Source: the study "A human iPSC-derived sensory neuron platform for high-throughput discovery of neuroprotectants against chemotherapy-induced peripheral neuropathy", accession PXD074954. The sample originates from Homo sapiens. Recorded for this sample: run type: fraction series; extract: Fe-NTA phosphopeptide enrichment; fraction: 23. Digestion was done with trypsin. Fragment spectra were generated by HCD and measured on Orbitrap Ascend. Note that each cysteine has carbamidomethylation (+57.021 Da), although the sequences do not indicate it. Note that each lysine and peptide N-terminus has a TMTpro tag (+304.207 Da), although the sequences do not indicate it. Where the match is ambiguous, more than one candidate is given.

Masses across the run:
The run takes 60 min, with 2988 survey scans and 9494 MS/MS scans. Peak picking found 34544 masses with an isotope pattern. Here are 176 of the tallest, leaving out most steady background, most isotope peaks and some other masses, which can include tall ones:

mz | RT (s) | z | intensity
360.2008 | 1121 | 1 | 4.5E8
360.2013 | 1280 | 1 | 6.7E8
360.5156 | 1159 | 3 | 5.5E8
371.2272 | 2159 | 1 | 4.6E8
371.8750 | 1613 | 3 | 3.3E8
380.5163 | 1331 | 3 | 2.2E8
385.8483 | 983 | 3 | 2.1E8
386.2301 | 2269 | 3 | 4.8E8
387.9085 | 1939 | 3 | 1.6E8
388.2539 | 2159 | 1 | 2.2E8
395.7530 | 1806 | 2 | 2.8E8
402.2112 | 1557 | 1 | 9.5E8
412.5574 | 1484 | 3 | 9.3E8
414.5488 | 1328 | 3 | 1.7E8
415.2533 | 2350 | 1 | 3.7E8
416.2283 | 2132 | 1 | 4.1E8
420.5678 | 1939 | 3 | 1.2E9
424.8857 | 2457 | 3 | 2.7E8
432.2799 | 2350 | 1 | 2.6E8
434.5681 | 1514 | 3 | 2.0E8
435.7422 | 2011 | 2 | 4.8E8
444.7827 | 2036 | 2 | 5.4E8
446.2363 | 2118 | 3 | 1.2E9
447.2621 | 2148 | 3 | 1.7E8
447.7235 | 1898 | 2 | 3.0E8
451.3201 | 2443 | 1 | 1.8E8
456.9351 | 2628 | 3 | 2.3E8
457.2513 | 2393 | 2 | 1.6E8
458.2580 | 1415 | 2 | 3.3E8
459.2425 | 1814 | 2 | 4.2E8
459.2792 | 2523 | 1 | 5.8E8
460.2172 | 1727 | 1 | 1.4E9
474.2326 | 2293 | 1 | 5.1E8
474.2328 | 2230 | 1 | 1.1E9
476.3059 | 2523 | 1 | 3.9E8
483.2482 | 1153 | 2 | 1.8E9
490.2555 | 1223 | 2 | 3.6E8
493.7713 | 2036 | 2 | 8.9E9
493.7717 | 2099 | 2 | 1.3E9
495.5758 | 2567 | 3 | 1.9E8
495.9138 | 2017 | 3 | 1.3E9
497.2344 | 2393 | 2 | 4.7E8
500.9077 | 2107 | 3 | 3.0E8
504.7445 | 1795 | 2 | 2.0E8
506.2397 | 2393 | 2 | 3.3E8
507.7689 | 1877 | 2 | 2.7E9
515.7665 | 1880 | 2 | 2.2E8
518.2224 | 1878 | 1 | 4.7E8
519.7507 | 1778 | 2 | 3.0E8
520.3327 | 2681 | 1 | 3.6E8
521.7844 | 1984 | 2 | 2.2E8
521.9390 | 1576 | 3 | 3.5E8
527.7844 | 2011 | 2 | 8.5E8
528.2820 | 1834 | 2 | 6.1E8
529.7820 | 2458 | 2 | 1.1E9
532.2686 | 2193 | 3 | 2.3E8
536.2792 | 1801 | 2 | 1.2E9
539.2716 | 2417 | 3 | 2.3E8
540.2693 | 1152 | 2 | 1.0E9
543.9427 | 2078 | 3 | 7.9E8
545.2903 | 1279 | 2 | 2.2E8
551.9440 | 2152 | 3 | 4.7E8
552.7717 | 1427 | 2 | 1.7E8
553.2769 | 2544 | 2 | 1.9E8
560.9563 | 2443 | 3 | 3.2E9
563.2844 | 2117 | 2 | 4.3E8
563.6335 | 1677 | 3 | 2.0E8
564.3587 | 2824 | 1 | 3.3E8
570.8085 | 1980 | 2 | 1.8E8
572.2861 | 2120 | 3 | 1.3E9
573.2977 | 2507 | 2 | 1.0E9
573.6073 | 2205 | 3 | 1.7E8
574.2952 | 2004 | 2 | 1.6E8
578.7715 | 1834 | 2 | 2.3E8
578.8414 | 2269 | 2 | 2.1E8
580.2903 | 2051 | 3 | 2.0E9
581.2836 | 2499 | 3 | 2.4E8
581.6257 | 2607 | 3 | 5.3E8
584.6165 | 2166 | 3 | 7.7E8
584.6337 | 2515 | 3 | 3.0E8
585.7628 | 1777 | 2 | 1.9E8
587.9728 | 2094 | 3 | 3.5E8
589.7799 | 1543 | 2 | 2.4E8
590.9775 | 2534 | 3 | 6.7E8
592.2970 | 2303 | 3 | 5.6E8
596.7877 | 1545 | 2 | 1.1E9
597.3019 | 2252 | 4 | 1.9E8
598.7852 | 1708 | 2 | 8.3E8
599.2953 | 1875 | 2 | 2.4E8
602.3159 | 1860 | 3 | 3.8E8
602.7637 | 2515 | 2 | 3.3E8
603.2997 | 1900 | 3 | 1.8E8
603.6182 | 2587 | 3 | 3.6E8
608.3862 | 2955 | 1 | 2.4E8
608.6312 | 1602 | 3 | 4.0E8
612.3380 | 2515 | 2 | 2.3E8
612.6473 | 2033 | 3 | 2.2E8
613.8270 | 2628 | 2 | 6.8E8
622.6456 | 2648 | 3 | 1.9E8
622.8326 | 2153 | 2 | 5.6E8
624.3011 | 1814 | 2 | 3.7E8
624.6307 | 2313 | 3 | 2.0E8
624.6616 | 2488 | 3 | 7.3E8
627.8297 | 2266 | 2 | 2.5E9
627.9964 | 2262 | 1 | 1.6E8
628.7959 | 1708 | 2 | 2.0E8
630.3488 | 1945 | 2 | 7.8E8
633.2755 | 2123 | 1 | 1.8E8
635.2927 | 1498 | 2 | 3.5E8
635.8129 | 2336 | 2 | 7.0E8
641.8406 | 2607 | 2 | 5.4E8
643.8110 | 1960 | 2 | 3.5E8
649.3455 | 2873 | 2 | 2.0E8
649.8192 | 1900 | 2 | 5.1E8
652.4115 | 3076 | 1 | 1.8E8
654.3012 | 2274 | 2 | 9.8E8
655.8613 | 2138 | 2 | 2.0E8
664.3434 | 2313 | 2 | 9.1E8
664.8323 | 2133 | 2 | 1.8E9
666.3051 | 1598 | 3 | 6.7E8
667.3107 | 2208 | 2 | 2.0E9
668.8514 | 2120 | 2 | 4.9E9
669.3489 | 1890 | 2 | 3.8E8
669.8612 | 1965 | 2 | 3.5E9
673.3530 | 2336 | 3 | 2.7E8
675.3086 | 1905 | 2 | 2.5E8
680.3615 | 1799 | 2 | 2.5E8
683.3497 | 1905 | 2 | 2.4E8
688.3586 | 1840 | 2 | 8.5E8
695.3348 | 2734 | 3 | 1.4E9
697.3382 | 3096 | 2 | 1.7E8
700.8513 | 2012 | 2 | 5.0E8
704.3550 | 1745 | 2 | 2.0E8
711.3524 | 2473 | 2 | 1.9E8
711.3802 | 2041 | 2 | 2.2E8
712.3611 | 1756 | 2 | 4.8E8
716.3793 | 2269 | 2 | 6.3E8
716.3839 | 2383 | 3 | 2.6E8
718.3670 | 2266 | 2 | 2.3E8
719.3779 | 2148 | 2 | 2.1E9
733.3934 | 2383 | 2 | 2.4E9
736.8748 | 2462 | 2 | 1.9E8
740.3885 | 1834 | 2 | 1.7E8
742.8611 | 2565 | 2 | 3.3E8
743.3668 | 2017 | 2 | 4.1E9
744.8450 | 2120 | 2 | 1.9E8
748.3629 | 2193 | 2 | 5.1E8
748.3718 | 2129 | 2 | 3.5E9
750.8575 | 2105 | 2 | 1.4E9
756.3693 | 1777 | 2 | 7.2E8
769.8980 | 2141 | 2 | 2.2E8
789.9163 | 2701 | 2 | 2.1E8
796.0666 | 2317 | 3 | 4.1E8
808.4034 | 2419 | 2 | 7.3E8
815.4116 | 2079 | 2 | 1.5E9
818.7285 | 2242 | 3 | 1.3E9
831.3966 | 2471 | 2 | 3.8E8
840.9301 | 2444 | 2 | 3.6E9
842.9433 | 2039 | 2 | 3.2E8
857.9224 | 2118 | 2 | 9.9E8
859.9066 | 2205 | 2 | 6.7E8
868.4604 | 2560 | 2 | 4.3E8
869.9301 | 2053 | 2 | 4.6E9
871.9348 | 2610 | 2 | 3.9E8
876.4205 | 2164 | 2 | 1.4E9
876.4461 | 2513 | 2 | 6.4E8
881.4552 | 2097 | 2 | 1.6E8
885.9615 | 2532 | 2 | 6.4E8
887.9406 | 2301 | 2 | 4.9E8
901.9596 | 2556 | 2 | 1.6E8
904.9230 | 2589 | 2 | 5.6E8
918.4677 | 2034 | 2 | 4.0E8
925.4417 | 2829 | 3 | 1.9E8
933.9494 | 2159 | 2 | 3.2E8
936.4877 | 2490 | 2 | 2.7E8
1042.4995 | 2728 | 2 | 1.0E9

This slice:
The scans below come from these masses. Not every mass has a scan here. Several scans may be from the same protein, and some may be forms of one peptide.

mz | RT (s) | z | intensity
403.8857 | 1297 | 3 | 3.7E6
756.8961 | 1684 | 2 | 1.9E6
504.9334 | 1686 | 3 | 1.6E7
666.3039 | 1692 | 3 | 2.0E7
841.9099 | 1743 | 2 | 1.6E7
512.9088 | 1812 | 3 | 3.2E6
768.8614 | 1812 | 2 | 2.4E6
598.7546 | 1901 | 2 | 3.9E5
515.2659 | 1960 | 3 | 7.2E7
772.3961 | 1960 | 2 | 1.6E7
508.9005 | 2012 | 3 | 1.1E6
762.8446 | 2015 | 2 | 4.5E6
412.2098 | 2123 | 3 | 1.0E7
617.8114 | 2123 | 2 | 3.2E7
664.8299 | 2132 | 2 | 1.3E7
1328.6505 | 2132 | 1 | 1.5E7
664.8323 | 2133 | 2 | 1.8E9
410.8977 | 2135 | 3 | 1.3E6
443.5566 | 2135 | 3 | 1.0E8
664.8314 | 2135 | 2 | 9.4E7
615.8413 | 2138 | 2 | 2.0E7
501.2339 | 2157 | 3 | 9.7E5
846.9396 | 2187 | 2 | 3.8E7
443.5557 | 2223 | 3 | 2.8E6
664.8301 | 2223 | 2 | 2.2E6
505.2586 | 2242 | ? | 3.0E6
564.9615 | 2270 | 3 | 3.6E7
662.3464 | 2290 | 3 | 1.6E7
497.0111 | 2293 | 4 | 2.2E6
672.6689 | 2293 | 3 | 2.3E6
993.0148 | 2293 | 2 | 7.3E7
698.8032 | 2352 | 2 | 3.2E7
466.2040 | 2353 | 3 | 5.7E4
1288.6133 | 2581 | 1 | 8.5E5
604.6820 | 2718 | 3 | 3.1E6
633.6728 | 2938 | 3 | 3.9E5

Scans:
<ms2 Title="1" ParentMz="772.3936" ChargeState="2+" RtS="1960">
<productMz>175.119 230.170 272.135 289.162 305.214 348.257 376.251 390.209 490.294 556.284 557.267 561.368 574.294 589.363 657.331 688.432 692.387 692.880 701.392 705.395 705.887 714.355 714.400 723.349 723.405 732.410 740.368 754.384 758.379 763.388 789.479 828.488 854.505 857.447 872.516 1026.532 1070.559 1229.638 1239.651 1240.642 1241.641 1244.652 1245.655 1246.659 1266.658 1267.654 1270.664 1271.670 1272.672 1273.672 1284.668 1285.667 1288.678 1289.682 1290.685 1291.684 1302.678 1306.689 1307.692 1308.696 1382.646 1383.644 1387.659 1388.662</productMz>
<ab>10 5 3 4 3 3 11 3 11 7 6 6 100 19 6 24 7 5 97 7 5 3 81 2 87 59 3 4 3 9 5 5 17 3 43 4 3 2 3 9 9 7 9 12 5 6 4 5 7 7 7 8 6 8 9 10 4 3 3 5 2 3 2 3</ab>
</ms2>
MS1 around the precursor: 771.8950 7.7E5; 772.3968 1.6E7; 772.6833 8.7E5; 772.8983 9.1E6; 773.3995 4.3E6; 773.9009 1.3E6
Candidates, best first:
* ANVVTT[Phospho]PSTNR: 0.99
Source protein: Ankyrin repeat and KH domain-containing protein 1 (ANKHD1, Q8IWZ3)
Fragment assignments:
* 574.294 = y5
* 723.405 = parent-H3PO4(2+)
* 872.516 = b6-H3PO4
* 688.432 = b4
* 589.363 = b3
* 490.294 = b2
* 376.251 = b1
* 175.119 = y1
* 763.388 = parent-H2O(2+)
* 556.284 = y5-H2O
* 657.331 = y6-H3PO4
* 557.267 = y5-NH3
* 561.368 = a3
* 789.479 = b5
* 289.162 = y2
* 390.209 = y3
* 272.135 = y2-NH3
* 1070.559 = y10-H3PO4
* 305.214 = whole tag
* 348.257 = a1
* 857.447 = y8-H3PO4
* 758.379 = y7-H3PO4

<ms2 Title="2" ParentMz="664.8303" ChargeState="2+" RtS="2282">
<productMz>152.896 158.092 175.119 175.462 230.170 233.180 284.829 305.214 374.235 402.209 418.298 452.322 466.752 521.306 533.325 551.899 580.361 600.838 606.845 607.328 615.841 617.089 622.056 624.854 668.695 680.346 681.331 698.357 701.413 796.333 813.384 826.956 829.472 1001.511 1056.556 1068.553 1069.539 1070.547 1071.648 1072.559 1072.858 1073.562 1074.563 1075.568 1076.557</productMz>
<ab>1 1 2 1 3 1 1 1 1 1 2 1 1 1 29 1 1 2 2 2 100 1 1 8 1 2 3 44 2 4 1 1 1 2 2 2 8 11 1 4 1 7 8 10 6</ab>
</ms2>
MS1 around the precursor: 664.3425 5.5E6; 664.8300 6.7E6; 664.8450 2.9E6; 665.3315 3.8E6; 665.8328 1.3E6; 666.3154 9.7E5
Candidates, best first:
* LDPAQS[Phospho]ASR: 0.90
* LDPAQSAS[Phospho]R: 0.05
Source protein: Spectrin alpha chain, non-erythrocytic 1 (SPTAN1, Q13813)
Fragment assignments, taking the likeliest candidate:
* 615.841 = parent-H3PO4(2+)
* 698.357 = y7-H3PO4
* 533.325 = b2
* 796.333 = y7
* 175.119 = y1
* 701.413 = b4
* 418.298 = b1
* 1056.556 = b8-H3PO4
* 813.384 = y8-H3PO4
* 158.092 = y1-NH3
* 402.209 = y4-H3PO4
* 305.214 = whole tag
* 829.472 = b5

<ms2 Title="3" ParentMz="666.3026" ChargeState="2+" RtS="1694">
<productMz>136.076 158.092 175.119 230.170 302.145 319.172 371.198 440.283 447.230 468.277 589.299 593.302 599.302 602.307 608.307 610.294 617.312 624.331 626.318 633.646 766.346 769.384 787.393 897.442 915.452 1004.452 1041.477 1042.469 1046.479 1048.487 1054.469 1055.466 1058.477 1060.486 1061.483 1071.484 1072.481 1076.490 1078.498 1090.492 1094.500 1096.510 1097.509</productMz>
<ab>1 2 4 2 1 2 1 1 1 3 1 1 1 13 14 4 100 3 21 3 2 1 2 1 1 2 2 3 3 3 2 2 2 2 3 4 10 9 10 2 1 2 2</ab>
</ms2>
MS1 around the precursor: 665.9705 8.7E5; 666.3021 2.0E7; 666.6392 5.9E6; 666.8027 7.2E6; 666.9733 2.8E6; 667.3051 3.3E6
Candidates, best first:
* YSS[Phospho]YQGSR: 0.55
* YS[Phospho]SYQGSR: 0.40
Source protein: Partitioning defective 3 homolog (PARD3, Q8TEW0)
Fragment assignments, taking the likeliest candidate:
* 617.312 = parent-H3PO4(2+)
* 610.294 = y5
* 175.119 = y1
* 468.277 = b1
* 624.331 = b3-H3PO4
* 158.092 = y1-NH3
* 766.346 = y7-H3PO4
* 319.172 = y3
* 787.393 = b4-H3PO4
* 136.076 = immonium Y
* 440.283 = a1
* 302.145 = y3-NH3
* 915.452 = b5-H3PO4
* 447.230 = y4

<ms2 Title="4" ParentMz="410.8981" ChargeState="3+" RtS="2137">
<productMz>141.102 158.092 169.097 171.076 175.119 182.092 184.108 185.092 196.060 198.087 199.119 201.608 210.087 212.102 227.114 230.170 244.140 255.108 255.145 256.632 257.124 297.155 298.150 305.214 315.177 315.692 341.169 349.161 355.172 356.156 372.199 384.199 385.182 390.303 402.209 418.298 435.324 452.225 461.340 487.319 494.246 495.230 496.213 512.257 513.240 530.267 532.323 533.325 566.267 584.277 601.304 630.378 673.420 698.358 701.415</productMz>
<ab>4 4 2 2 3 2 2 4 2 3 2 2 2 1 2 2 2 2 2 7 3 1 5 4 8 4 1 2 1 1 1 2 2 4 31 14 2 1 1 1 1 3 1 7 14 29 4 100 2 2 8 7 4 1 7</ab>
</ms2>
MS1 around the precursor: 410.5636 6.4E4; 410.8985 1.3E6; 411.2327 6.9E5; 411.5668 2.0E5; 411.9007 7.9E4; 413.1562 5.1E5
Against scan 2, the neutral mass is about 97.97 Da lighter. Shared peaks include that scan's b1, b2, b4 and y1. Moved by the same mass: that scan's y7 to 698.358.
Candidates, best first:
* LDPAQSAS[Dehydrated]R: 0.90
Source protein: Spectrin alpha chain, non-erythrocytic 1 (SPTAN1, Q13813)
Fragment assignments:
* 533.325 = b2
* 402.209 = y4
* 530.267 = y5
* 418.298 = b1
* 513.240 = y5-NH3
* 315.177 = y3
* 601.304 = y6
* 512.257 = y5-H2O
* 701.415 = b4
* 256.632 = y5-H2O(2+)
* 630.378 = b3
* 298.150 = y3-NH3
* 390.303 = a1
* 305.214 = whole tag
* 673.420 = a4
* 141.102 = int(PA-CO)
* 158.092 = y3(2+)
* 175.119 = y1
* 257.124 = y5-NH3(2+)
* 227.114 = y2-NH3
* 169.097 = int(PA)
* 584.277 = y6-NH3
* 244.140 = y2
* 201.608 = y4(2+)
* 385.182 = y4-NH3
* 384.199 = y4-H2O
* 297.155 = int(PAQ)
* 698.358 = y7
* 356.156 = int(QSAS[Dehydrated])
* 341.169 = y7-NH3(2+)

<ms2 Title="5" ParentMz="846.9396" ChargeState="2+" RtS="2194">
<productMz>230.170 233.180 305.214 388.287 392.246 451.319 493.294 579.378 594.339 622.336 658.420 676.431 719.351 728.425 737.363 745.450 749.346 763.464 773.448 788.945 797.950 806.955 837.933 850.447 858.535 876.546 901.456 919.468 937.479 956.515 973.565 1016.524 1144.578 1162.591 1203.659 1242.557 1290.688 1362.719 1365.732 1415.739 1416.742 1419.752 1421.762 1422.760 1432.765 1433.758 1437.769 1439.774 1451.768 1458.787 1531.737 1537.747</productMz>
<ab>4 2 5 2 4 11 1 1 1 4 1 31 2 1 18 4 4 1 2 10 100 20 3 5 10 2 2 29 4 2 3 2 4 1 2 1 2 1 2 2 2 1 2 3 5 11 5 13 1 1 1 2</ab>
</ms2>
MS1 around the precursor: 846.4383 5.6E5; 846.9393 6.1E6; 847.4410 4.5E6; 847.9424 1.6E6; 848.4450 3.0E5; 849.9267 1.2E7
Candidates, best first:
* STEDLS[Phospho]PQK: 0.99
Source protein: Erbin (ERBIN, Q96RT1)
Fragment assignments:
* 797.950 = parent-H3PO4(2+)
* 676.431 = y3
* 919.468 = b6-H3PO4
* 737.363 = b4
* 451.319 = y1
* 858.535 = y5-H3PO4
* 305.214 = whole tag
* 850.447 = b5
* 622.336 = b3
* 1144.578 = b8-H3PO4
* 745.450 = y4-H3PO4
* 392.246 = b1
* 973.565 = y6-H3PO4
* 837.933 = parent-H2O(2+)
* 1203.659 = y8-H3PO4
* 1016.524 = b7-H3PO4
* 719.351 = b4-H2O
* 956.515 = y5
* 493.294 = b2
* 579.378 = y2
* 658.420 = y3-H2O
* 1242.557 = b8
* 594.339 = a3

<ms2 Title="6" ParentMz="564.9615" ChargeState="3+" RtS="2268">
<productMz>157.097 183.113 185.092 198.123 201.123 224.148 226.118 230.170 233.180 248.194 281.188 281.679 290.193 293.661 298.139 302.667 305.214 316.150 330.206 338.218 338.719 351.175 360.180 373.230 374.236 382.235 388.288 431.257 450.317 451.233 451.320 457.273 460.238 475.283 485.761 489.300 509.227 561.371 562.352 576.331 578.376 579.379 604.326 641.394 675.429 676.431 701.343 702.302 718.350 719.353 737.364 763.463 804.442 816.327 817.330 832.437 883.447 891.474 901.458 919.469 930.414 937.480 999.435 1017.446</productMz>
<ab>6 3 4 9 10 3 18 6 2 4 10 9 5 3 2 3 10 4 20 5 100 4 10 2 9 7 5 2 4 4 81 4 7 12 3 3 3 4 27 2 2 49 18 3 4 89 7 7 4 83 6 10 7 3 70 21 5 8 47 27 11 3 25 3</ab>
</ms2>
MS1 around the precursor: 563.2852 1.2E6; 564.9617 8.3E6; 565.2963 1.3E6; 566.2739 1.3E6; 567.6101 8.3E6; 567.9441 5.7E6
The same neutral mass as scan 5, in a different charge state. A modification may sit on another residue here, which would move the fragments between the two sites. The peaks in common include scan 5's y1, y2 and y3.
Candidates, best first:
* S[Phospho]TEDLSPQK: 0.70
* ST[Phospho]EDLSPQK: 0.25
Source protein: Erbin (ERBIN, Q96RT1)
Fragment assignments, taking the likeliest candidate:
* 338.719 = y3(2+)
* 676.431 = y3
* 719.353 = b4-H3PO4
* 451.320 = y1
* 817.330 = b4
* 579.379 = y2
* 919.469 = b6-H3PO4
* 562.352 = y2-NH3
* 999.435 = b6-H2O
* 832.437 = b5-H3PO4
* 330.206 = y3-NH3(2+)
* 226.118 = int(PQ)
* 604.326 = b3-H3PO4
* 475.283 = b2-H3PO4
* 930.414 = b5
* 305.214 = whole tag
* 201.123 = int(LS)
* 763.463 = y4
* 281.679 = y2-NH3(2+)
* 198.123 = int(PQ-CO)
* 702.302 = b3
* 382.235 = y4(2+)
* 157.097 = int(SP-CO)
* 290.193 = y2(2+)
* 561.371 = y2-H2O
* 185.092 = int(SP)
* 316.150 = int(DLS)
* 183.113 = int(LS-H2O)
* 1017.446 = b6
* 298.139 = int(DLS-H2O)
* 373.230 = y4-H2O(2+)

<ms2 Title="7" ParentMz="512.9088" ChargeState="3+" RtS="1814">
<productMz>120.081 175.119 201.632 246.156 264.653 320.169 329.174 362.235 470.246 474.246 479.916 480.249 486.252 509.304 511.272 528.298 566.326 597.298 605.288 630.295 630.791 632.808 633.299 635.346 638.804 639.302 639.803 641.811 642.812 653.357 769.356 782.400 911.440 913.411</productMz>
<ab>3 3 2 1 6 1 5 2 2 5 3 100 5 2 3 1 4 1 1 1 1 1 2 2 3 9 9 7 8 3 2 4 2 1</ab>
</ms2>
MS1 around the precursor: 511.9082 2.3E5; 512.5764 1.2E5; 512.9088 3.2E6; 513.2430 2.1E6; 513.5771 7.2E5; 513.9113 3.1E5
Candidates, best first:
* GFGSEEGS[Phospho]RAR: 0.99
Source protein: RNA-binding protein 8A (RBM8A, Q9Y5S9)
Fragment assignments:
* 480.249 = parent-H3PO4(3+)
* 264.653 = y5-H3PO4(2+)
* 329.174 = y6-H3PO4(2+)
* 782.400 = b5
* 566.326 = b3
* 175.119 = y1
* 653.357 = b4
* 120.081 = immonium F
* 509.304 = b2
* 911.440 = b6
* 201.632 = y3(2+)
* 635.346 = b4-H2O
* 362.235 = b1
* 528.298 = y5-H3PO4
* 246.156 = y2
* 597.298 = b9-H3PO4(2+)
* 632.808 = b10-H3PO4(2+)

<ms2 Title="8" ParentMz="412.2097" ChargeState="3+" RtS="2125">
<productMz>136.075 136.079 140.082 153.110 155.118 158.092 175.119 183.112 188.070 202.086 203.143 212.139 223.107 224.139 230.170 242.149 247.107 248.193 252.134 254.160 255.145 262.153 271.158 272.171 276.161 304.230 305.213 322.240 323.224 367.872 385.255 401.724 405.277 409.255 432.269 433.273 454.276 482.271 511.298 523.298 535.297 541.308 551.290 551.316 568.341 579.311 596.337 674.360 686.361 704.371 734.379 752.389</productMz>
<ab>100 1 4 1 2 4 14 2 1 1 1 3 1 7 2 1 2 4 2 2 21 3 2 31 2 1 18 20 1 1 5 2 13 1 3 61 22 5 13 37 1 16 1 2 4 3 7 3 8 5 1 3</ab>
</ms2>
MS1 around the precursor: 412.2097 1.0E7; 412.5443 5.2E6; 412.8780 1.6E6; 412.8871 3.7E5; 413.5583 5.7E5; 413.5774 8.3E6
Candidates, best first:
* QYSS[Phospho]LPR: 0.85
* QYS[Phospho]SLPR: 0.10
Source protein: Partitioning defective 3 homolog (PARD3, Q8TEW0)
Fragment assignments, taking the likeliest candidate:
* 136.075 = immonium Y
* 433.273 = b1
* 272.171 = y2
* 454.276 = y4-H3PO4
* 255.145 = y2-NH3
* 305.213 = whole tag
* 541.308 = y5-H3PO4
* 175.119 = y1
* 405.277 = a1
* 596.337 = b2
* 385.255 = y3
* 704.371 = y6-H3PO4
* 568.341 = a2
* 158.092 = y1-NH3
* 579.311 = b2-NH3
* 752.389 = b4-H3PO4
* 271.158 = y5-H3PO4(2+)
* 254.160 = y2-H2O

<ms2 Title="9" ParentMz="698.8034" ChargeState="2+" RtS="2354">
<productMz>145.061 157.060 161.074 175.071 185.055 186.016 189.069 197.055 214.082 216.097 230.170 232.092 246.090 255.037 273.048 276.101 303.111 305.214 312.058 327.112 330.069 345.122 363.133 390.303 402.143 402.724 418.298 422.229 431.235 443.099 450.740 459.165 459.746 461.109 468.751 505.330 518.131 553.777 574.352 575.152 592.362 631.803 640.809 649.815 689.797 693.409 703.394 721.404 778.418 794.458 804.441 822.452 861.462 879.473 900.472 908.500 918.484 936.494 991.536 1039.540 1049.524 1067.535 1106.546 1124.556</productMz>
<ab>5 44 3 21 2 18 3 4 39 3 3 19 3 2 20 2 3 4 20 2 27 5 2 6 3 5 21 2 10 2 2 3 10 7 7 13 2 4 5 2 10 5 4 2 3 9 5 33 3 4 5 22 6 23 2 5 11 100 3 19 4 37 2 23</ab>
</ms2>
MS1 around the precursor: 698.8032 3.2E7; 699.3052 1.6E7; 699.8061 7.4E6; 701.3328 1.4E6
Candidates, best first:
* LSSETGGMGSS[Phospho]: 0.95
Source protein: Poly(rC)-binding protein 2 (PCBP2, Q15366)
Fragment assignments:
* 936.494 = b7
* 1067.535 = b8
* 721.404 = b4
* 330.069 = y3
* 1124.556 = b9
* 879.473 = b6
* 822.452 = b5
* 418.298 = b1
* 175.071 = y2-H3PO4
* 312.058 = y3-H2O
* 273.048 = y2
* 232.092 = y3-H3PO4
* 1039.540 = a8
* 186.016 = y1
* 505.330 = b2
* 918.484 = b7-H2O
* 592.362 = b3
* 693.409 = a4
* 461.109 = y4
* 861.462 = b6-H2O
* 390.303 = a1
* 145.061 = int(GS)
* 908.500 = a7
* 703.394 = b4-H2O
* 574.352 = b3-H2O
* 804.441 = b5-H2O
* 794.458 = a5
* 1049.524 = b8-H2O
* 305.214 = whole tag
* 189.069 = int(GM)
* 216.097 = int(TGG)
* 161.074 = int(GM-CO)
* 303.111 = int(GGMG)
* 246.090 = int(GGM)
* 689.797 = parent-H2O(2+)
* 1106.546 = b9-H2O
* 363.133 = y4-H3PO4
* 575.152 = y6
* 276.101 = int(MGS)
* 518.131 = y5
* 443.099 = y4-H2O
* 255.037 = y2-H2O
* 649.815 = parent-H3PO4(2+)

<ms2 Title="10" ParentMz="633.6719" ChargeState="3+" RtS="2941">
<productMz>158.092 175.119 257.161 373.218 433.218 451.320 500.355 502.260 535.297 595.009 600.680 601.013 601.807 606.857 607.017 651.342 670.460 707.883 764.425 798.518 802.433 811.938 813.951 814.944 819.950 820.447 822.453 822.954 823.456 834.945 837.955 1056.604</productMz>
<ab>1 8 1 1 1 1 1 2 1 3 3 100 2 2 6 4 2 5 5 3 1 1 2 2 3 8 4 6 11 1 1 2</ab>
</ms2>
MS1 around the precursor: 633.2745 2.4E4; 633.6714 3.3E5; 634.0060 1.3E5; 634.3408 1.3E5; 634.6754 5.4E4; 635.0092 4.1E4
Candidates, best first:
* S[Phospho]QSREEQAVLLVR: 0.70
* SQS[Phospho]REEQAVLLVR: 0.30
Source protein: GAS2-like protein 1 (GAS2L1, Q99501)
Fragment assignments, taking the likeliest candidate:
* 601.013 = parent-H3PO4(3+)
* 175.119 = y1
* 707.883 = b10-H3PO4(2+)
* 764.425 = b11-H3PO4(2+)
* 651.342 = b9-H3PO4(2+)
* 798.518 = y7
* 670.460 = y6
* 601.807 = b8-H3PO4(2+)
* 1056.604 = y9
* 606.857 = y10(2+)
* 502.260 = b6-H3PO4(2+)
* 500.355 = y4
* 257.161 = y2-NH3
* 373.218 = b4-H3PO4(2+)
* 158.092 = y1-NH3

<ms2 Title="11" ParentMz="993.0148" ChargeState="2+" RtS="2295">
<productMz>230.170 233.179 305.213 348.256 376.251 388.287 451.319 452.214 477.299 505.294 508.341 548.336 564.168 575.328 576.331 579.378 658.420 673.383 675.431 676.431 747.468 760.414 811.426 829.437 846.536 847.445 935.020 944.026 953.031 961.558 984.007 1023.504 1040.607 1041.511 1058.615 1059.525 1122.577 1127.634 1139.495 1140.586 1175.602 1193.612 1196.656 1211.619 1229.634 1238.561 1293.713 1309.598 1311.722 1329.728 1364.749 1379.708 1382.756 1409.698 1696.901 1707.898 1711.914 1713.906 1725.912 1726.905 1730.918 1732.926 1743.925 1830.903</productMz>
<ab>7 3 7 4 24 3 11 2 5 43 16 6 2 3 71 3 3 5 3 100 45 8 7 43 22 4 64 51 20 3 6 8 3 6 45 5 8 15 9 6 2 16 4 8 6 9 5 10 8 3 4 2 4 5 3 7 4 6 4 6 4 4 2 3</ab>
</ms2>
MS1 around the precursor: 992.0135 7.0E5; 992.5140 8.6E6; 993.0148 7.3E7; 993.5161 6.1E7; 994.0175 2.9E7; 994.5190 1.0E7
Candidates, best first:
* AEAPSS[Phospho]PDVAPAGK: 0.99
Source protein: PHD and RING finger domain-containing protein 1 (PHRF1, Q9P1Y6)
Fragment assignments:
* 676.431 = y4
* 576.331 = b3
* 944.026 = parent-H3PO4(2+)
* 1058.615 = y8
* 747.468 = y5
* 829.437 = b6-H3PO4
* 505.294 = b2
* 376.251 = b1
* 846.536 = y6
* 508.341 = y2
* 1127.634 = y9-H3PO4
* 451.319 = y1
* 1309.598 = b10
* 1238.561 = b9
* 1139.495 = b8
* 1211.619 = b10-H3PO4
* 1311.722 = y11-H3PO4
* 760.414 = b5
* 305.213 = whole tag
* 1041.511 = b8-H3PO4
* 984.007 = parent-H2O(2+)
* 548.336 = a3
* 1140.586 = b9-H3PO4
* 673.383 = b4
* 477.299 = a2
* 1409.698 = y11
* 348.256 = a1
* 1382.756 = y12-H3PO4
* 658.420 = y4-H2O
* 1040.607 = y8-H2O
* 579.378 = y3
* 961.558 = y7
* 1379.708 = b12-H3PO4
* 564.168 = int(PSS[Phospho]PD)

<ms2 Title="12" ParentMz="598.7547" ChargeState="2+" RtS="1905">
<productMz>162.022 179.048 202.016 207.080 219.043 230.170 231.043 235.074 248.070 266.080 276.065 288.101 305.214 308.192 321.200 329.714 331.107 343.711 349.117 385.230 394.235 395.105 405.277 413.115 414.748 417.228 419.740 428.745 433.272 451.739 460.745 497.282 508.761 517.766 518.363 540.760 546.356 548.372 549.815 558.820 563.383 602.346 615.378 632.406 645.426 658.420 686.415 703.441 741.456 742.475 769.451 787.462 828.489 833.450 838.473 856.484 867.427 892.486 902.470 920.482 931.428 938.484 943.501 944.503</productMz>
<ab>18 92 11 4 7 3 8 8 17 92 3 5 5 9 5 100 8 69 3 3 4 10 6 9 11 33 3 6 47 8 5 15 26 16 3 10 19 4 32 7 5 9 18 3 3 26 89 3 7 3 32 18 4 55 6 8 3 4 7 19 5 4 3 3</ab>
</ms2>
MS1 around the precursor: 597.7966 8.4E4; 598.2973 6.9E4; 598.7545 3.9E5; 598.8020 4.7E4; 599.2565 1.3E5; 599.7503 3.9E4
Candidates, best first:
* QLS[Phospho]AM[Oxidation]SC: 0.99
Source protein: Phosphatidylinositol-3,5-bisphosphate 3-phosphatase MTMR3 (MTMR3, Q13615)
Fragment assignments:
* 179.048 = y1
* 266.080 = y2
* 686.415 = b4-H3PO4
* 833.450 = b5-H3PO4
* 433.272 = b1
* 920.482 = b6-H3PO4
* 546.356 = b2
* 615.378 = b3-H3PO4
* 248.070 = y2-H2O
* 395.105 = y3-H2O
* 413.115 = y3
* 235.074 = int(M[Oxidation]S)
* 405.277 = a1
* 931.428 = b5
* 305.214 = whole tag
* 207.080 = int(M[Oxidation]S-CO)
* 518.363 = a2
* 349.117 = y3-CH4SO
* 867.427 = b5-CH4SO

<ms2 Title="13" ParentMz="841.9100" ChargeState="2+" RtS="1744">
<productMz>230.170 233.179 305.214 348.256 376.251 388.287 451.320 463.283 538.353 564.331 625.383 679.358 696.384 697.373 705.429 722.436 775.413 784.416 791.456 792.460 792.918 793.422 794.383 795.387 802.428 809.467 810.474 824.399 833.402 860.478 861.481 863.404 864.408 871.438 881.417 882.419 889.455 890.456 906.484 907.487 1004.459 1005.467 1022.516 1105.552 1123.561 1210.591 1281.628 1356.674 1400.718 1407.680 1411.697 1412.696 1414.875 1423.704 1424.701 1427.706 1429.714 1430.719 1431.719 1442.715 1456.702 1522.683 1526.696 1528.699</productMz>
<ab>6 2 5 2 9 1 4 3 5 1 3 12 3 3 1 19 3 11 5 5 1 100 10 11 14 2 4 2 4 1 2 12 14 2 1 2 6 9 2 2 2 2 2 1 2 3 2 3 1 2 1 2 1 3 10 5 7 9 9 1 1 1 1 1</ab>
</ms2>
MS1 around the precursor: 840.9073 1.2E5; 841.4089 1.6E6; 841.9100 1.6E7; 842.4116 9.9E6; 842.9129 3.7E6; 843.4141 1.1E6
Candidates, best first: no peptide assigned

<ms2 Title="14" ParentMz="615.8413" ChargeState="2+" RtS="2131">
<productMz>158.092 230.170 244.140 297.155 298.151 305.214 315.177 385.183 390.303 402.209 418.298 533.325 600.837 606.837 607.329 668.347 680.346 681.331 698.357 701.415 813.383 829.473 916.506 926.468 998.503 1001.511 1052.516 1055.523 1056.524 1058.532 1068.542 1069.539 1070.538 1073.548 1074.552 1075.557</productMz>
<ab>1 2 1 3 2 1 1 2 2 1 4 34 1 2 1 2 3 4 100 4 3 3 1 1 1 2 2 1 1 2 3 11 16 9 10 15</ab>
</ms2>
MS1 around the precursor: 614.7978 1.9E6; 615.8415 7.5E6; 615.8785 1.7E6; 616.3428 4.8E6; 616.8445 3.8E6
The same neutral mass as scan 4, at another charge and at about the same time. The peaks in common include scan 4's b1, b2, b4, y2, y3, y4 and y7.
Candidates, best first:
* LDPAQSAS[Dehydrated]R: 0.85
Source protein: Spectrin alpha chain, non-erythrocytic 1 (SPTAN1, Q13813)
Fragment assignments:
* 698.357 = y7
* 533.325 = b2
* 418.298 = b1
* 681.331 = y7-NH3
* 701.415 = b4
* 813.383 = y8
* 829.473 = b5
* 680.346 = y7-H2O
* 297.155 = int(PAQ)
* 298.151 = y3-NH3
* 606.837 = parent-H2O(2+)
* 390.303 = a1
* 385.183 = y4-NH3
* 305.214 = whole tag
* 402.209 = y4
* 916.506 = b6
* 607.329 = parent-NH3(2+)
* 158.092 = y1-NH3
* 315.177 = y3
* 244.140 = y2

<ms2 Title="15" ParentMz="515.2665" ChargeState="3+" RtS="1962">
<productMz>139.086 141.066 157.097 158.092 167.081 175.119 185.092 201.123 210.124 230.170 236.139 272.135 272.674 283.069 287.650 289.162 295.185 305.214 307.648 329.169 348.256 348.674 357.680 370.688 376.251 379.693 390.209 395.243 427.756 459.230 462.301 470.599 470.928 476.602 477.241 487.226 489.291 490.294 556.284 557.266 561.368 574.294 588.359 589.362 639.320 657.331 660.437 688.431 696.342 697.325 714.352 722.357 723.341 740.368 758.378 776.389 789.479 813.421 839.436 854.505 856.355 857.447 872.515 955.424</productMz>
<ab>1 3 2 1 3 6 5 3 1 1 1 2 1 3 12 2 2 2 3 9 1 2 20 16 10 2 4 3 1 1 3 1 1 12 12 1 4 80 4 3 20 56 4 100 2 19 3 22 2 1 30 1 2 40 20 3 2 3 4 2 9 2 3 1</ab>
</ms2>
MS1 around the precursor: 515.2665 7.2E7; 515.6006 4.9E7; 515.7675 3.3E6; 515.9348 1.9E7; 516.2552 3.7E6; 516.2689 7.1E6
The same neutral mass as scan 1, at another charge and at about the same time. Recurring here: scan 1's b2, b3, b4, b5, y1, y2, y3 and y5.
Candidates, best first:
* ANVVTT[Phospho]PSTNR: 0.99
Source protein: Ankyrin repeat and KH domain-containing protein 1 (ANKHD1, Q8IWZ3)
Fragment assignments:
* 589.362 = b3
* 490.294 = b2
* 574.294 = y5
* 688.431 = b4
* 561.368 = a3
* 758.378 = y7-H3PO4
* 657.331 = y6-H3PO4
* 477.241 = y4
* 287.650 = y5(2+)
* 376.251 = b1
* 856.355 = y7
* 329.169 = y6-H3PO4(2+)
* 175.119 = y1
* 185.092 = int(PS)
* 390.209 = y3
* 556.284 = y5-H2O
* 167.081 = int(PS-H2O)
* 872.515 = b6-H3PO4
* 462.301 = a2
* 283.069 = int(TT[Phospho])
* 557.266 = y5-NH3
* 660.437 = a4
* 201.123 = int(VT)
* 789.479 = b5
* 289.162 = y2
* 857.447 = y8-H3PO4
* 305.214 = whole tag
* 157.097 = int(PS-CO)
* 379.693 = y7-H3PO4(2+)
* 272.135 = y2-NH3
* 158.092 = y1-NH3
* 955.424 = y8
* 348.256 = a1
* 459.230 = y4-H2O

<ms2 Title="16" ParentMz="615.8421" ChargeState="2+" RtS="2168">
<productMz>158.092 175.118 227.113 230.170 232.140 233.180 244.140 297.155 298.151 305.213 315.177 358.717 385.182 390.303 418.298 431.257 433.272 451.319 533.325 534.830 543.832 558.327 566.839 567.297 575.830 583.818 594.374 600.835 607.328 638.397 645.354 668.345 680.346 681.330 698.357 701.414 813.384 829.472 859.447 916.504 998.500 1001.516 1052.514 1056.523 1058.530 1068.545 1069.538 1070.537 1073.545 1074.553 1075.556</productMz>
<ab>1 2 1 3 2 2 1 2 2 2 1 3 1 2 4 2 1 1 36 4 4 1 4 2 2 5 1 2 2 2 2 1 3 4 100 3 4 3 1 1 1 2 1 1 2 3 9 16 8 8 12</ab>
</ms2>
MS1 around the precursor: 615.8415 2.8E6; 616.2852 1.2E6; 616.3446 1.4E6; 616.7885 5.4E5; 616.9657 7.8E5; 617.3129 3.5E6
Same precursor as scan 14. The peaks in common include that scan's b2, b4, b5, b6, y2, y3, y7 and y8.
Candidates, best first:
* LDPAQSAS[Dehydrated]R: 0.90
Source protein: Spectrin alpha chain, non-erythrocytic 1 (SPTAN1, Q13813)
Fragment assignments:
* 698.357 = y7
* 533.325 = b2
* 681.330 = y7-NH3
* 418.298 = b1
* 813.384 = y8
* 701.414 = b4
* 829.472 = b5
* 680.346 = y7-H2O
* 305.213 = whole tag
* 175.118 = y1
* 297.155 = int(PAQ)
* 607.328 = parent-NH3(2+)
* 390.303 = a1
* 298.151 = y3-NH3
* 385.182 = y4-NH3
* 227.113 = y2-NH3
* 158.092 = y1-NH3
* 315.177 = y3
* 244.140 = y2
* 916.504 = b6

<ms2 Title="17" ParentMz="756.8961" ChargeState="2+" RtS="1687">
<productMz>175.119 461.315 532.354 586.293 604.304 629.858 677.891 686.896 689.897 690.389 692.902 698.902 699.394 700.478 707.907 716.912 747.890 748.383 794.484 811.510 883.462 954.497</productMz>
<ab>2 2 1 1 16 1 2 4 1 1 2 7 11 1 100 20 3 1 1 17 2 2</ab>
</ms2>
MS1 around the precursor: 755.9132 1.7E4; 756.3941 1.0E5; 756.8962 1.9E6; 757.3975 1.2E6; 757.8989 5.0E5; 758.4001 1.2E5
Candidates, best first:
* RAPVT[Phospho]PSSASR: 0.90
Source protein: Disco-interacting protein 2 homolog C (DIP2C, Q9Y2E4)
Fragment assignments:
* 707.907 = parent-H3PO4(2+)
* 811.510 = b5-H3PO4
* 604.304 = y6
* 747.890 = parent-H2O(2+)
* 461.315 = b1
* 175.119 = y1
* 954.497 = y10-H3PO4
* 883.462 = y9-H3PO4
* 532.354 = b2
* 586.293 = y6-H2O
* 748.383 = parent-NH3(2+)

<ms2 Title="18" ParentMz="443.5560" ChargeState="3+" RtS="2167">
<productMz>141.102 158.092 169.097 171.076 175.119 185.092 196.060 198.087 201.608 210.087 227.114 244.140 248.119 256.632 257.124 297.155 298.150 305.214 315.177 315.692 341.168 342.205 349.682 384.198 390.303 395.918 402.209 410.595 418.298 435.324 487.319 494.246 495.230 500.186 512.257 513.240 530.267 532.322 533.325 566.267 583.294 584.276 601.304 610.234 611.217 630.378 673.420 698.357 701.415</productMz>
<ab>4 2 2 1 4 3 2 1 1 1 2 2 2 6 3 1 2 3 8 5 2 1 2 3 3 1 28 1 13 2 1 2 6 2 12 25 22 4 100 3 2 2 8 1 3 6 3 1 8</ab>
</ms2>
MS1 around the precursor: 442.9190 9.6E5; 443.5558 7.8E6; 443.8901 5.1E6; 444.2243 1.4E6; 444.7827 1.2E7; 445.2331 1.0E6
The same neutral mass as scan 2, at another charge, but 2 min earlier. A modification may sit on another residue here, which would move the fragments between the two sites. The peaks in common include that scan's b1, b2, b4 and y1.
Candidates, best first:
* LDPAQSAS[Phospho]R: 0.90
* LDPAQS[Phospho]ASR: 0.10
Source protein: Spectrin alpha chain, non-erythrocytic 1 (SPTAN1, Q13813)
Fragment assignments, taking the likeliest candidate:
* 533.325 = b2
* 402.209 = y4-H3PO4
* 530.267 = y5-H3PO4
* 418.298 = b1
* 701.415 = b4
* 315.177 = y3-H3PO4
* 601.304 = y6-H3PO4
* 630.378 = b3
* 141.102 = int(PA-CO)
* 175.119 = y1
* 390.303 = a1
* 673.420 = a4
* 305.214 = whole tag
* 611.217 = y5-NH3
* 349.682 = y7-H3PO4(2+)
* 244.140 = y2-H3PO4
* 500.186 = y4
* 169.097 = int(PA)
* 158.092 = y1-NH3
* 698.357 = y7-H3PO4
* 610.234 = y5-H2O
* 297.155 = int(PAQ)
* 201.608 = y4-H3PO4(2+)

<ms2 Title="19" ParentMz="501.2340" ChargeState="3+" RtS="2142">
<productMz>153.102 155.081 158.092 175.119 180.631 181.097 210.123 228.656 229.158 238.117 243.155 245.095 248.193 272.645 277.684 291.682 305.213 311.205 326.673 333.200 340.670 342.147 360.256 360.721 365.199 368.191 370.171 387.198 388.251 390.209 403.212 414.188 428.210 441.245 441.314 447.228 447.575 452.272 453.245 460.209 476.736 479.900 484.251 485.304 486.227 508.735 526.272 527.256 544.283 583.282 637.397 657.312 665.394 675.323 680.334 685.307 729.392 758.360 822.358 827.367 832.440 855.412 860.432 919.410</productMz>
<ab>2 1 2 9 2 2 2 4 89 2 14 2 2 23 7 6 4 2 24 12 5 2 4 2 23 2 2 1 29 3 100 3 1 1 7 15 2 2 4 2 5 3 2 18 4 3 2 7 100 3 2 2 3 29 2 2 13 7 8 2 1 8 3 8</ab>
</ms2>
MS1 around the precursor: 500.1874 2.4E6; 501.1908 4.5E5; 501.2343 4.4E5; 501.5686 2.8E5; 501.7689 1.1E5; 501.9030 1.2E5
Candidates, best first:
* T[Phospho]PPM[Oxidation]MPGSQR: 0.99
Source protein: Erbin (ERBIN, Q96RT1)
Fragment assignments:
* 544.283 = y5
* 675.323 = y6
* 272.645 = y5(2+)
* 485.304 = b2-H3PO4
* 447.228 = y4
* 729.392 = b4-H3PO4
* 175.119 = y1
* 919.410 = y8
* 855.412 = y8-CH4SO
* 822.358 = y7
* 758.360 = y7-CH4SO
* 527.256 = y5-NH3
* 476.736 = y9-CH4SO(2+)
* 486.227 = b1
* 305.213 = whole tag
* 860.432 = b5-H3PO4
* 479.900 = parent-CH4SO(3+)
* 390.209 = y3
* 583.282 = b2
* 508.735 = y9(2+)
* 827.367 = b4
* 342.147 = int(PPM[Oxidation])
* 460.209 = y8(2+)
* 526.272 = y5-H2O
* 657.312 = y6-H2O
* 370.171 = int(PGSQ)
* 680.334 = b3
* 158.092 = y1-NH3
* 428.210 = y8-CH4SO(2+)

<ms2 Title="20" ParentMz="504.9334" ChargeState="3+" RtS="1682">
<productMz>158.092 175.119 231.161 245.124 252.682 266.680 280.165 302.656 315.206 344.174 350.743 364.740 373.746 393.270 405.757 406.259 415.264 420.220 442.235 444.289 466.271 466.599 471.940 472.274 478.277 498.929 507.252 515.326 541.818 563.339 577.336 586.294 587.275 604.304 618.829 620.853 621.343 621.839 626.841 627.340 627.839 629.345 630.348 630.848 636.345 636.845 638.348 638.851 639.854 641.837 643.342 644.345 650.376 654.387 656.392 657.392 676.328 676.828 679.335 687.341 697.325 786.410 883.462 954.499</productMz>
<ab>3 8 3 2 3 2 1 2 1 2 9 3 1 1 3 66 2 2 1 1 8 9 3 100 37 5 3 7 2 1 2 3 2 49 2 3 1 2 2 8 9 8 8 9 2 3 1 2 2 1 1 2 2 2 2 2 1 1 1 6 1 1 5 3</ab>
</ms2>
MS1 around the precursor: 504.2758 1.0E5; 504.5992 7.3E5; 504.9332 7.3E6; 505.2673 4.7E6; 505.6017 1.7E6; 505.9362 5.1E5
Candidates, best first:
* RAPVT[Phospho]PSSASR: 0.99
Source protein: Disco-interacting protein 2 homolog C (DIP2C, Q9Y2E4)
Fragment assignments:
* 472.274 = parent-H3PO4(3+)
* 406.259 = b5-H3PO4(2+)
* 604.304 = y6
* 175.119 = y1
* 515.326 = b2-NH3
* 687.341 = y7-H3PO4
* 498.929 = parent-H2O(3+)
* 883.462 = y9-H3PO4
* 620.853 = b10-H3PO4(2+)
* 364.740 = b4(2+)
* 231.161 = b1(2+)
* 158.092 = y1-NH3
* 586.294 = y6-H2O
* 954.499 = y10-H3PO4
* 507.252 = y5
* 245.124 = y2-NH3
* 266.680 = b2(2+)
* 577.336 = b9-H3PO4(2+)
* 344.174 = y7-H3PO4(2+)
* 420.220 = y4
* 587.275 = y6-NH3
* 302.656 = y6(2+)
* 541.818 = b8-H3PO4(2+)
* 786.410 = y8-H3PO4
* 442.235 = y9-H3PO4(2+)
* 315.206 = b3(2+)

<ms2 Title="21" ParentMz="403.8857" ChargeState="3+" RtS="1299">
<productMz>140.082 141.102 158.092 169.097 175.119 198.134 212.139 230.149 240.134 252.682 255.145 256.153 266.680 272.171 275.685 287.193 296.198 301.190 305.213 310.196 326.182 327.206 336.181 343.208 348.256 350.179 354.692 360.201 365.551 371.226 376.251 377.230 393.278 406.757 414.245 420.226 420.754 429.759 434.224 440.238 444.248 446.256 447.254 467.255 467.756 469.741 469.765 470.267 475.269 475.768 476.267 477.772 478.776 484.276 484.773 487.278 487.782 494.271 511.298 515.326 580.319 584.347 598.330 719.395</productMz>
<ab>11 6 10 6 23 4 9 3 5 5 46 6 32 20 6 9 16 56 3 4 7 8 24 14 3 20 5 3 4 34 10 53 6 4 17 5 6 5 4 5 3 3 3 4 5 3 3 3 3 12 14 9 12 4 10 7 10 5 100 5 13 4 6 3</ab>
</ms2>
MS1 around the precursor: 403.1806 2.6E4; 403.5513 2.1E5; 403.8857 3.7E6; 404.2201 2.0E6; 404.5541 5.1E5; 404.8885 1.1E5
Candidates, best first:
* ARS[Phospho]PAAPR: 0.99
Source protein: GAS2-like protein 1 (GAS2L1, Q99501)
Fragment assignments:
* 511.298 = y5
* 301.190 = b3-H3PO4(2+)
* 255.145 = y2-NH3
* 371.226 = parent-H3PO4(3+)
* 266.680 = b2(2+)
* 175.119 = y1
* 272.171 = y2
* 350.179 = b3(2+)
* 414.245 = y4
* 343.208 = y3
* 580.319 = y6-H3PO4
* 376.251 = b1
* 158.092 = y1-NH3
* 326.182 = y3-NH3
* 169.097 = int(PA)
* 141.102 = int(PA-CO)
* 256.153 = y5(2+)
* 420.754 = b6-H3PO4(2+)
* 240.134 = int(PAA)
* 494.271 = y5-NH3
* 515.326 = b2-NH3
* 434.224 = b5(2+)
* 348.256 = a1
* 305.213 = whole tag
* 469.741 = b6(2+)

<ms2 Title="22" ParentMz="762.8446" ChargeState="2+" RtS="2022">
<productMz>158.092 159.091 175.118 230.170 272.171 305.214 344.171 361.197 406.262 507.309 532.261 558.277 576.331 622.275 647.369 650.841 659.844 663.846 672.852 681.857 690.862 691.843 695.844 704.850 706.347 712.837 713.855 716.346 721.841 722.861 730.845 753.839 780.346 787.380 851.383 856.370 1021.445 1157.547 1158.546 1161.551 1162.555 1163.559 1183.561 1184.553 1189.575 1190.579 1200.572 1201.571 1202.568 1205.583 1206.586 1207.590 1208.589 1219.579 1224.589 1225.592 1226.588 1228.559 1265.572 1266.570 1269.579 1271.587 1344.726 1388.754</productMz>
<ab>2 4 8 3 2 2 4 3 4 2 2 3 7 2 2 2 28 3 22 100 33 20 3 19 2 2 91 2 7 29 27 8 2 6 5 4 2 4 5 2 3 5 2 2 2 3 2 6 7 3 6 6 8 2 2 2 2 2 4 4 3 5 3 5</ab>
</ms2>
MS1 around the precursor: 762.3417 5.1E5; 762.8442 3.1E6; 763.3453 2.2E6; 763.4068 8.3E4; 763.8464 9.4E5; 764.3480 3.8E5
Candidates, best first:
* TTS[Phospho]AGTGGM[Oxidation]WR: 0.98
Source protein: Protein transport protein Sec61 subunit beta (SEC61B, P60468)
Fragment assignments:
* 713.855 = parent-H3PO4(2+)
* 730.845 = parent-CH4SO(2+)
* 753.839 = parent-H2O(2+)
* 175.118 = y1
* 576.331 = b3-H3PO4
* 787.380 = y8-CH4SO
* 851.383 = y8
* 406.262 = b1
* 159.091 = immonium W
* 344.171 = y2-NH3
* 361.197 = y2
* 558.277 = y5-CH4SO
* 158.092 = y1-NH3
* 305.214 = whole tag
* 780.346 = y7
* 1021.445 = y10-H3PO4
* 716.346 = y7-CH4SO
* 507.309 = b2
* 647.369 = b4-H3PO4
* 622.275 = y5

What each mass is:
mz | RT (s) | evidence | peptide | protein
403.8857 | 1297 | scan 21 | ARS[Phospho]PAAPR | GAS2L1
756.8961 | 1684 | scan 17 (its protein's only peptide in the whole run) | RAPVT[Phospho]PSSASR | DIP2C (rests on one peptide)
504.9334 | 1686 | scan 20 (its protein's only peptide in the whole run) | RAPVT[Phospho]PSSASR | DIP2C (rests on one peptide)
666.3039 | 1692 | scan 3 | YSS[Phospho]YQGSR (site uncertain) | PARD3
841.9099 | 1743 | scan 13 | unknown | -
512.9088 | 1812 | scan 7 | GFGSEEGS[Phospho]RAR | RBM8A
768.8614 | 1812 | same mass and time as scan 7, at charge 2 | GFGSEEGS[Phospho]RAR | RBM8A
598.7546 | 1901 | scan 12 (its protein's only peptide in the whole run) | QLS[Phospho]AM[Oxidation]SC | MTMR3 (rests on one peptide)
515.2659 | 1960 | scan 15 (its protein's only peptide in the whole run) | ANVVTT[Phospho]PSTNR | ANKHD1 (rests on one peptide)
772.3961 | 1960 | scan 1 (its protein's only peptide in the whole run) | ANVVTT[Phospho]PSTNR | ANKHD1 (rests on one peptide)
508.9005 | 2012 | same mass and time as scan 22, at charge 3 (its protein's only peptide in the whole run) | TTS[Phospho]AGTGGM[Oxidation]WR | SEC61B (rests on one peptide)
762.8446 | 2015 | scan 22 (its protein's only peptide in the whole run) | TTS[Phospho]AGTGGM[Oxidation]WR | SEC61B (rests on one peptide)
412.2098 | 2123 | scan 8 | QYSS[Phospho]LPR (site uncertain) | PARD3
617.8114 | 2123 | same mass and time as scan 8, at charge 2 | QYSS[Phospho]LPR (site uncertain) | PARD3
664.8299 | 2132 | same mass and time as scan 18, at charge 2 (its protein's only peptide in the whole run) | LDPAQSAS[Phospho]R (site uncertain) | SPTAN1 (rests on one peptide)
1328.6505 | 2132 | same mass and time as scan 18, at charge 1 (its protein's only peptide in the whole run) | LDPAQSAS[Phospho]R (site uncertain) | SPTAN1 (rests on one peptide)
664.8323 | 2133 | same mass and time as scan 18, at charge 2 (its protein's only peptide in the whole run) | LDPAQSAS[Phospho]R (site uncertain) | SPTAN1 (rests on one peptide)
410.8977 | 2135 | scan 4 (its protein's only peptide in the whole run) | LDPAQSAS[Dehydrated]R | SPTAN1 (rests on one peptide)
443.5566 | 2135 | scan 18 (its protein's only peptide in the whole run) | LDPAQSAS[Phospho]R (site uncertain) | SPTAN1 (rests on one peptide)
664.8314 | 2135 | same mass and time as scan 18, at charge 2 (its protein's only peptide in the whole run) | LDPAQSAS[Phospho]R (site uncertain) | SPTAN1 (rests on one peptide)
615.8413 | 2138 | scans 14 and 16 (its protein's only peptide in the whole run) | LDPAQSAS[Dehydrated]R | SPTAN1 (rests on one peptide)
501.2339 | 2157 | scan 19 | T[Phospho]PPM[Oxidation]MPGSQR | ERBIN
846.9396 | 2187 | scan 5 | STEDLS[Phospho]PQK | ERBIN
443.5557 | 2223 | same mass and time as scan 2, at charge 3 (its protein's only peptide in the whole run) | LDPAQS[Phospho]ASR (site uncertain) | SPTAN1 (rests on one peptide)
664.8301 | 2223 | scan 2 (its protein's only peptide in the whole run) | LDPAQS[Phospho]ASR (site uncertain) | SPTAN1 (rests on one peptide)
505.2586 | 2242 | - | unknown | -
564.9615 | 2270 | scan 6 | S[Phospho]TEDLSPQK (site uncertain) | ERBIN
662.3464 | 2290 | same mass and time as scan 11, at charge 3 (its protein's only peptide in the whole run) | AEAPSS[Phospho]PDVAPAGK | PHRF1 (rests on one peptide)
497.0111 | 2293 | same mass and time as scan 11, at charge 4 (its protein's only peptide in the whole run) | AEAPSS[Phospho]PDVAPAGK | PHRF1 (rests on one peptide)
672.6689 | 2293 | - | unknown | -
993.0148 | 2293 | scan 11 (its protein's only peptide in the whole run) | AEAPSS[Phospho]PDVAPAGK | PHRF1 (rests on one peptide)
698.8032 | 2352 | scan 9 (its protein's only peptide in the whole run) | LSSETGGMGSS[Phospho] | PCBP2 (rests on one peptide)
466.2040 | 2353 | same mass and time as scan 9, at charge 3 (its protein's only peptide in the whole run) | LSSETGGMGSS[Phospho] | PCBP2 (rests on one peptide)
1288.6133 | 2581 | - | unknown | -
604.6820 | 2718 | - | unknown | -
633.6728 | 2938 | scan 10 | S[Phospho]QSREEQAVLLVR (site uncertain) | GAS2L1

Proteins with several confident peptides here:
- Scans 3 and 8: 2 peptides of Partitioning defective 3 homolog (PARD3, Q8TEW0). These scans cover residues 1220-1226 and 1259-1266 of its 1356 residues.
- Scans 5, 6 and 19: 2 peptides of Erbin (ERBIN, Q96RT1). These scans cover residues 852-860 and 1116-1125 of its 1412 residues.
- Scans 10 and 21: 2 peptides of GAS2-like protein 1 (GAS2L1, Q99501). These scans cover residues 436-448 and 477-484 of its 681 residues.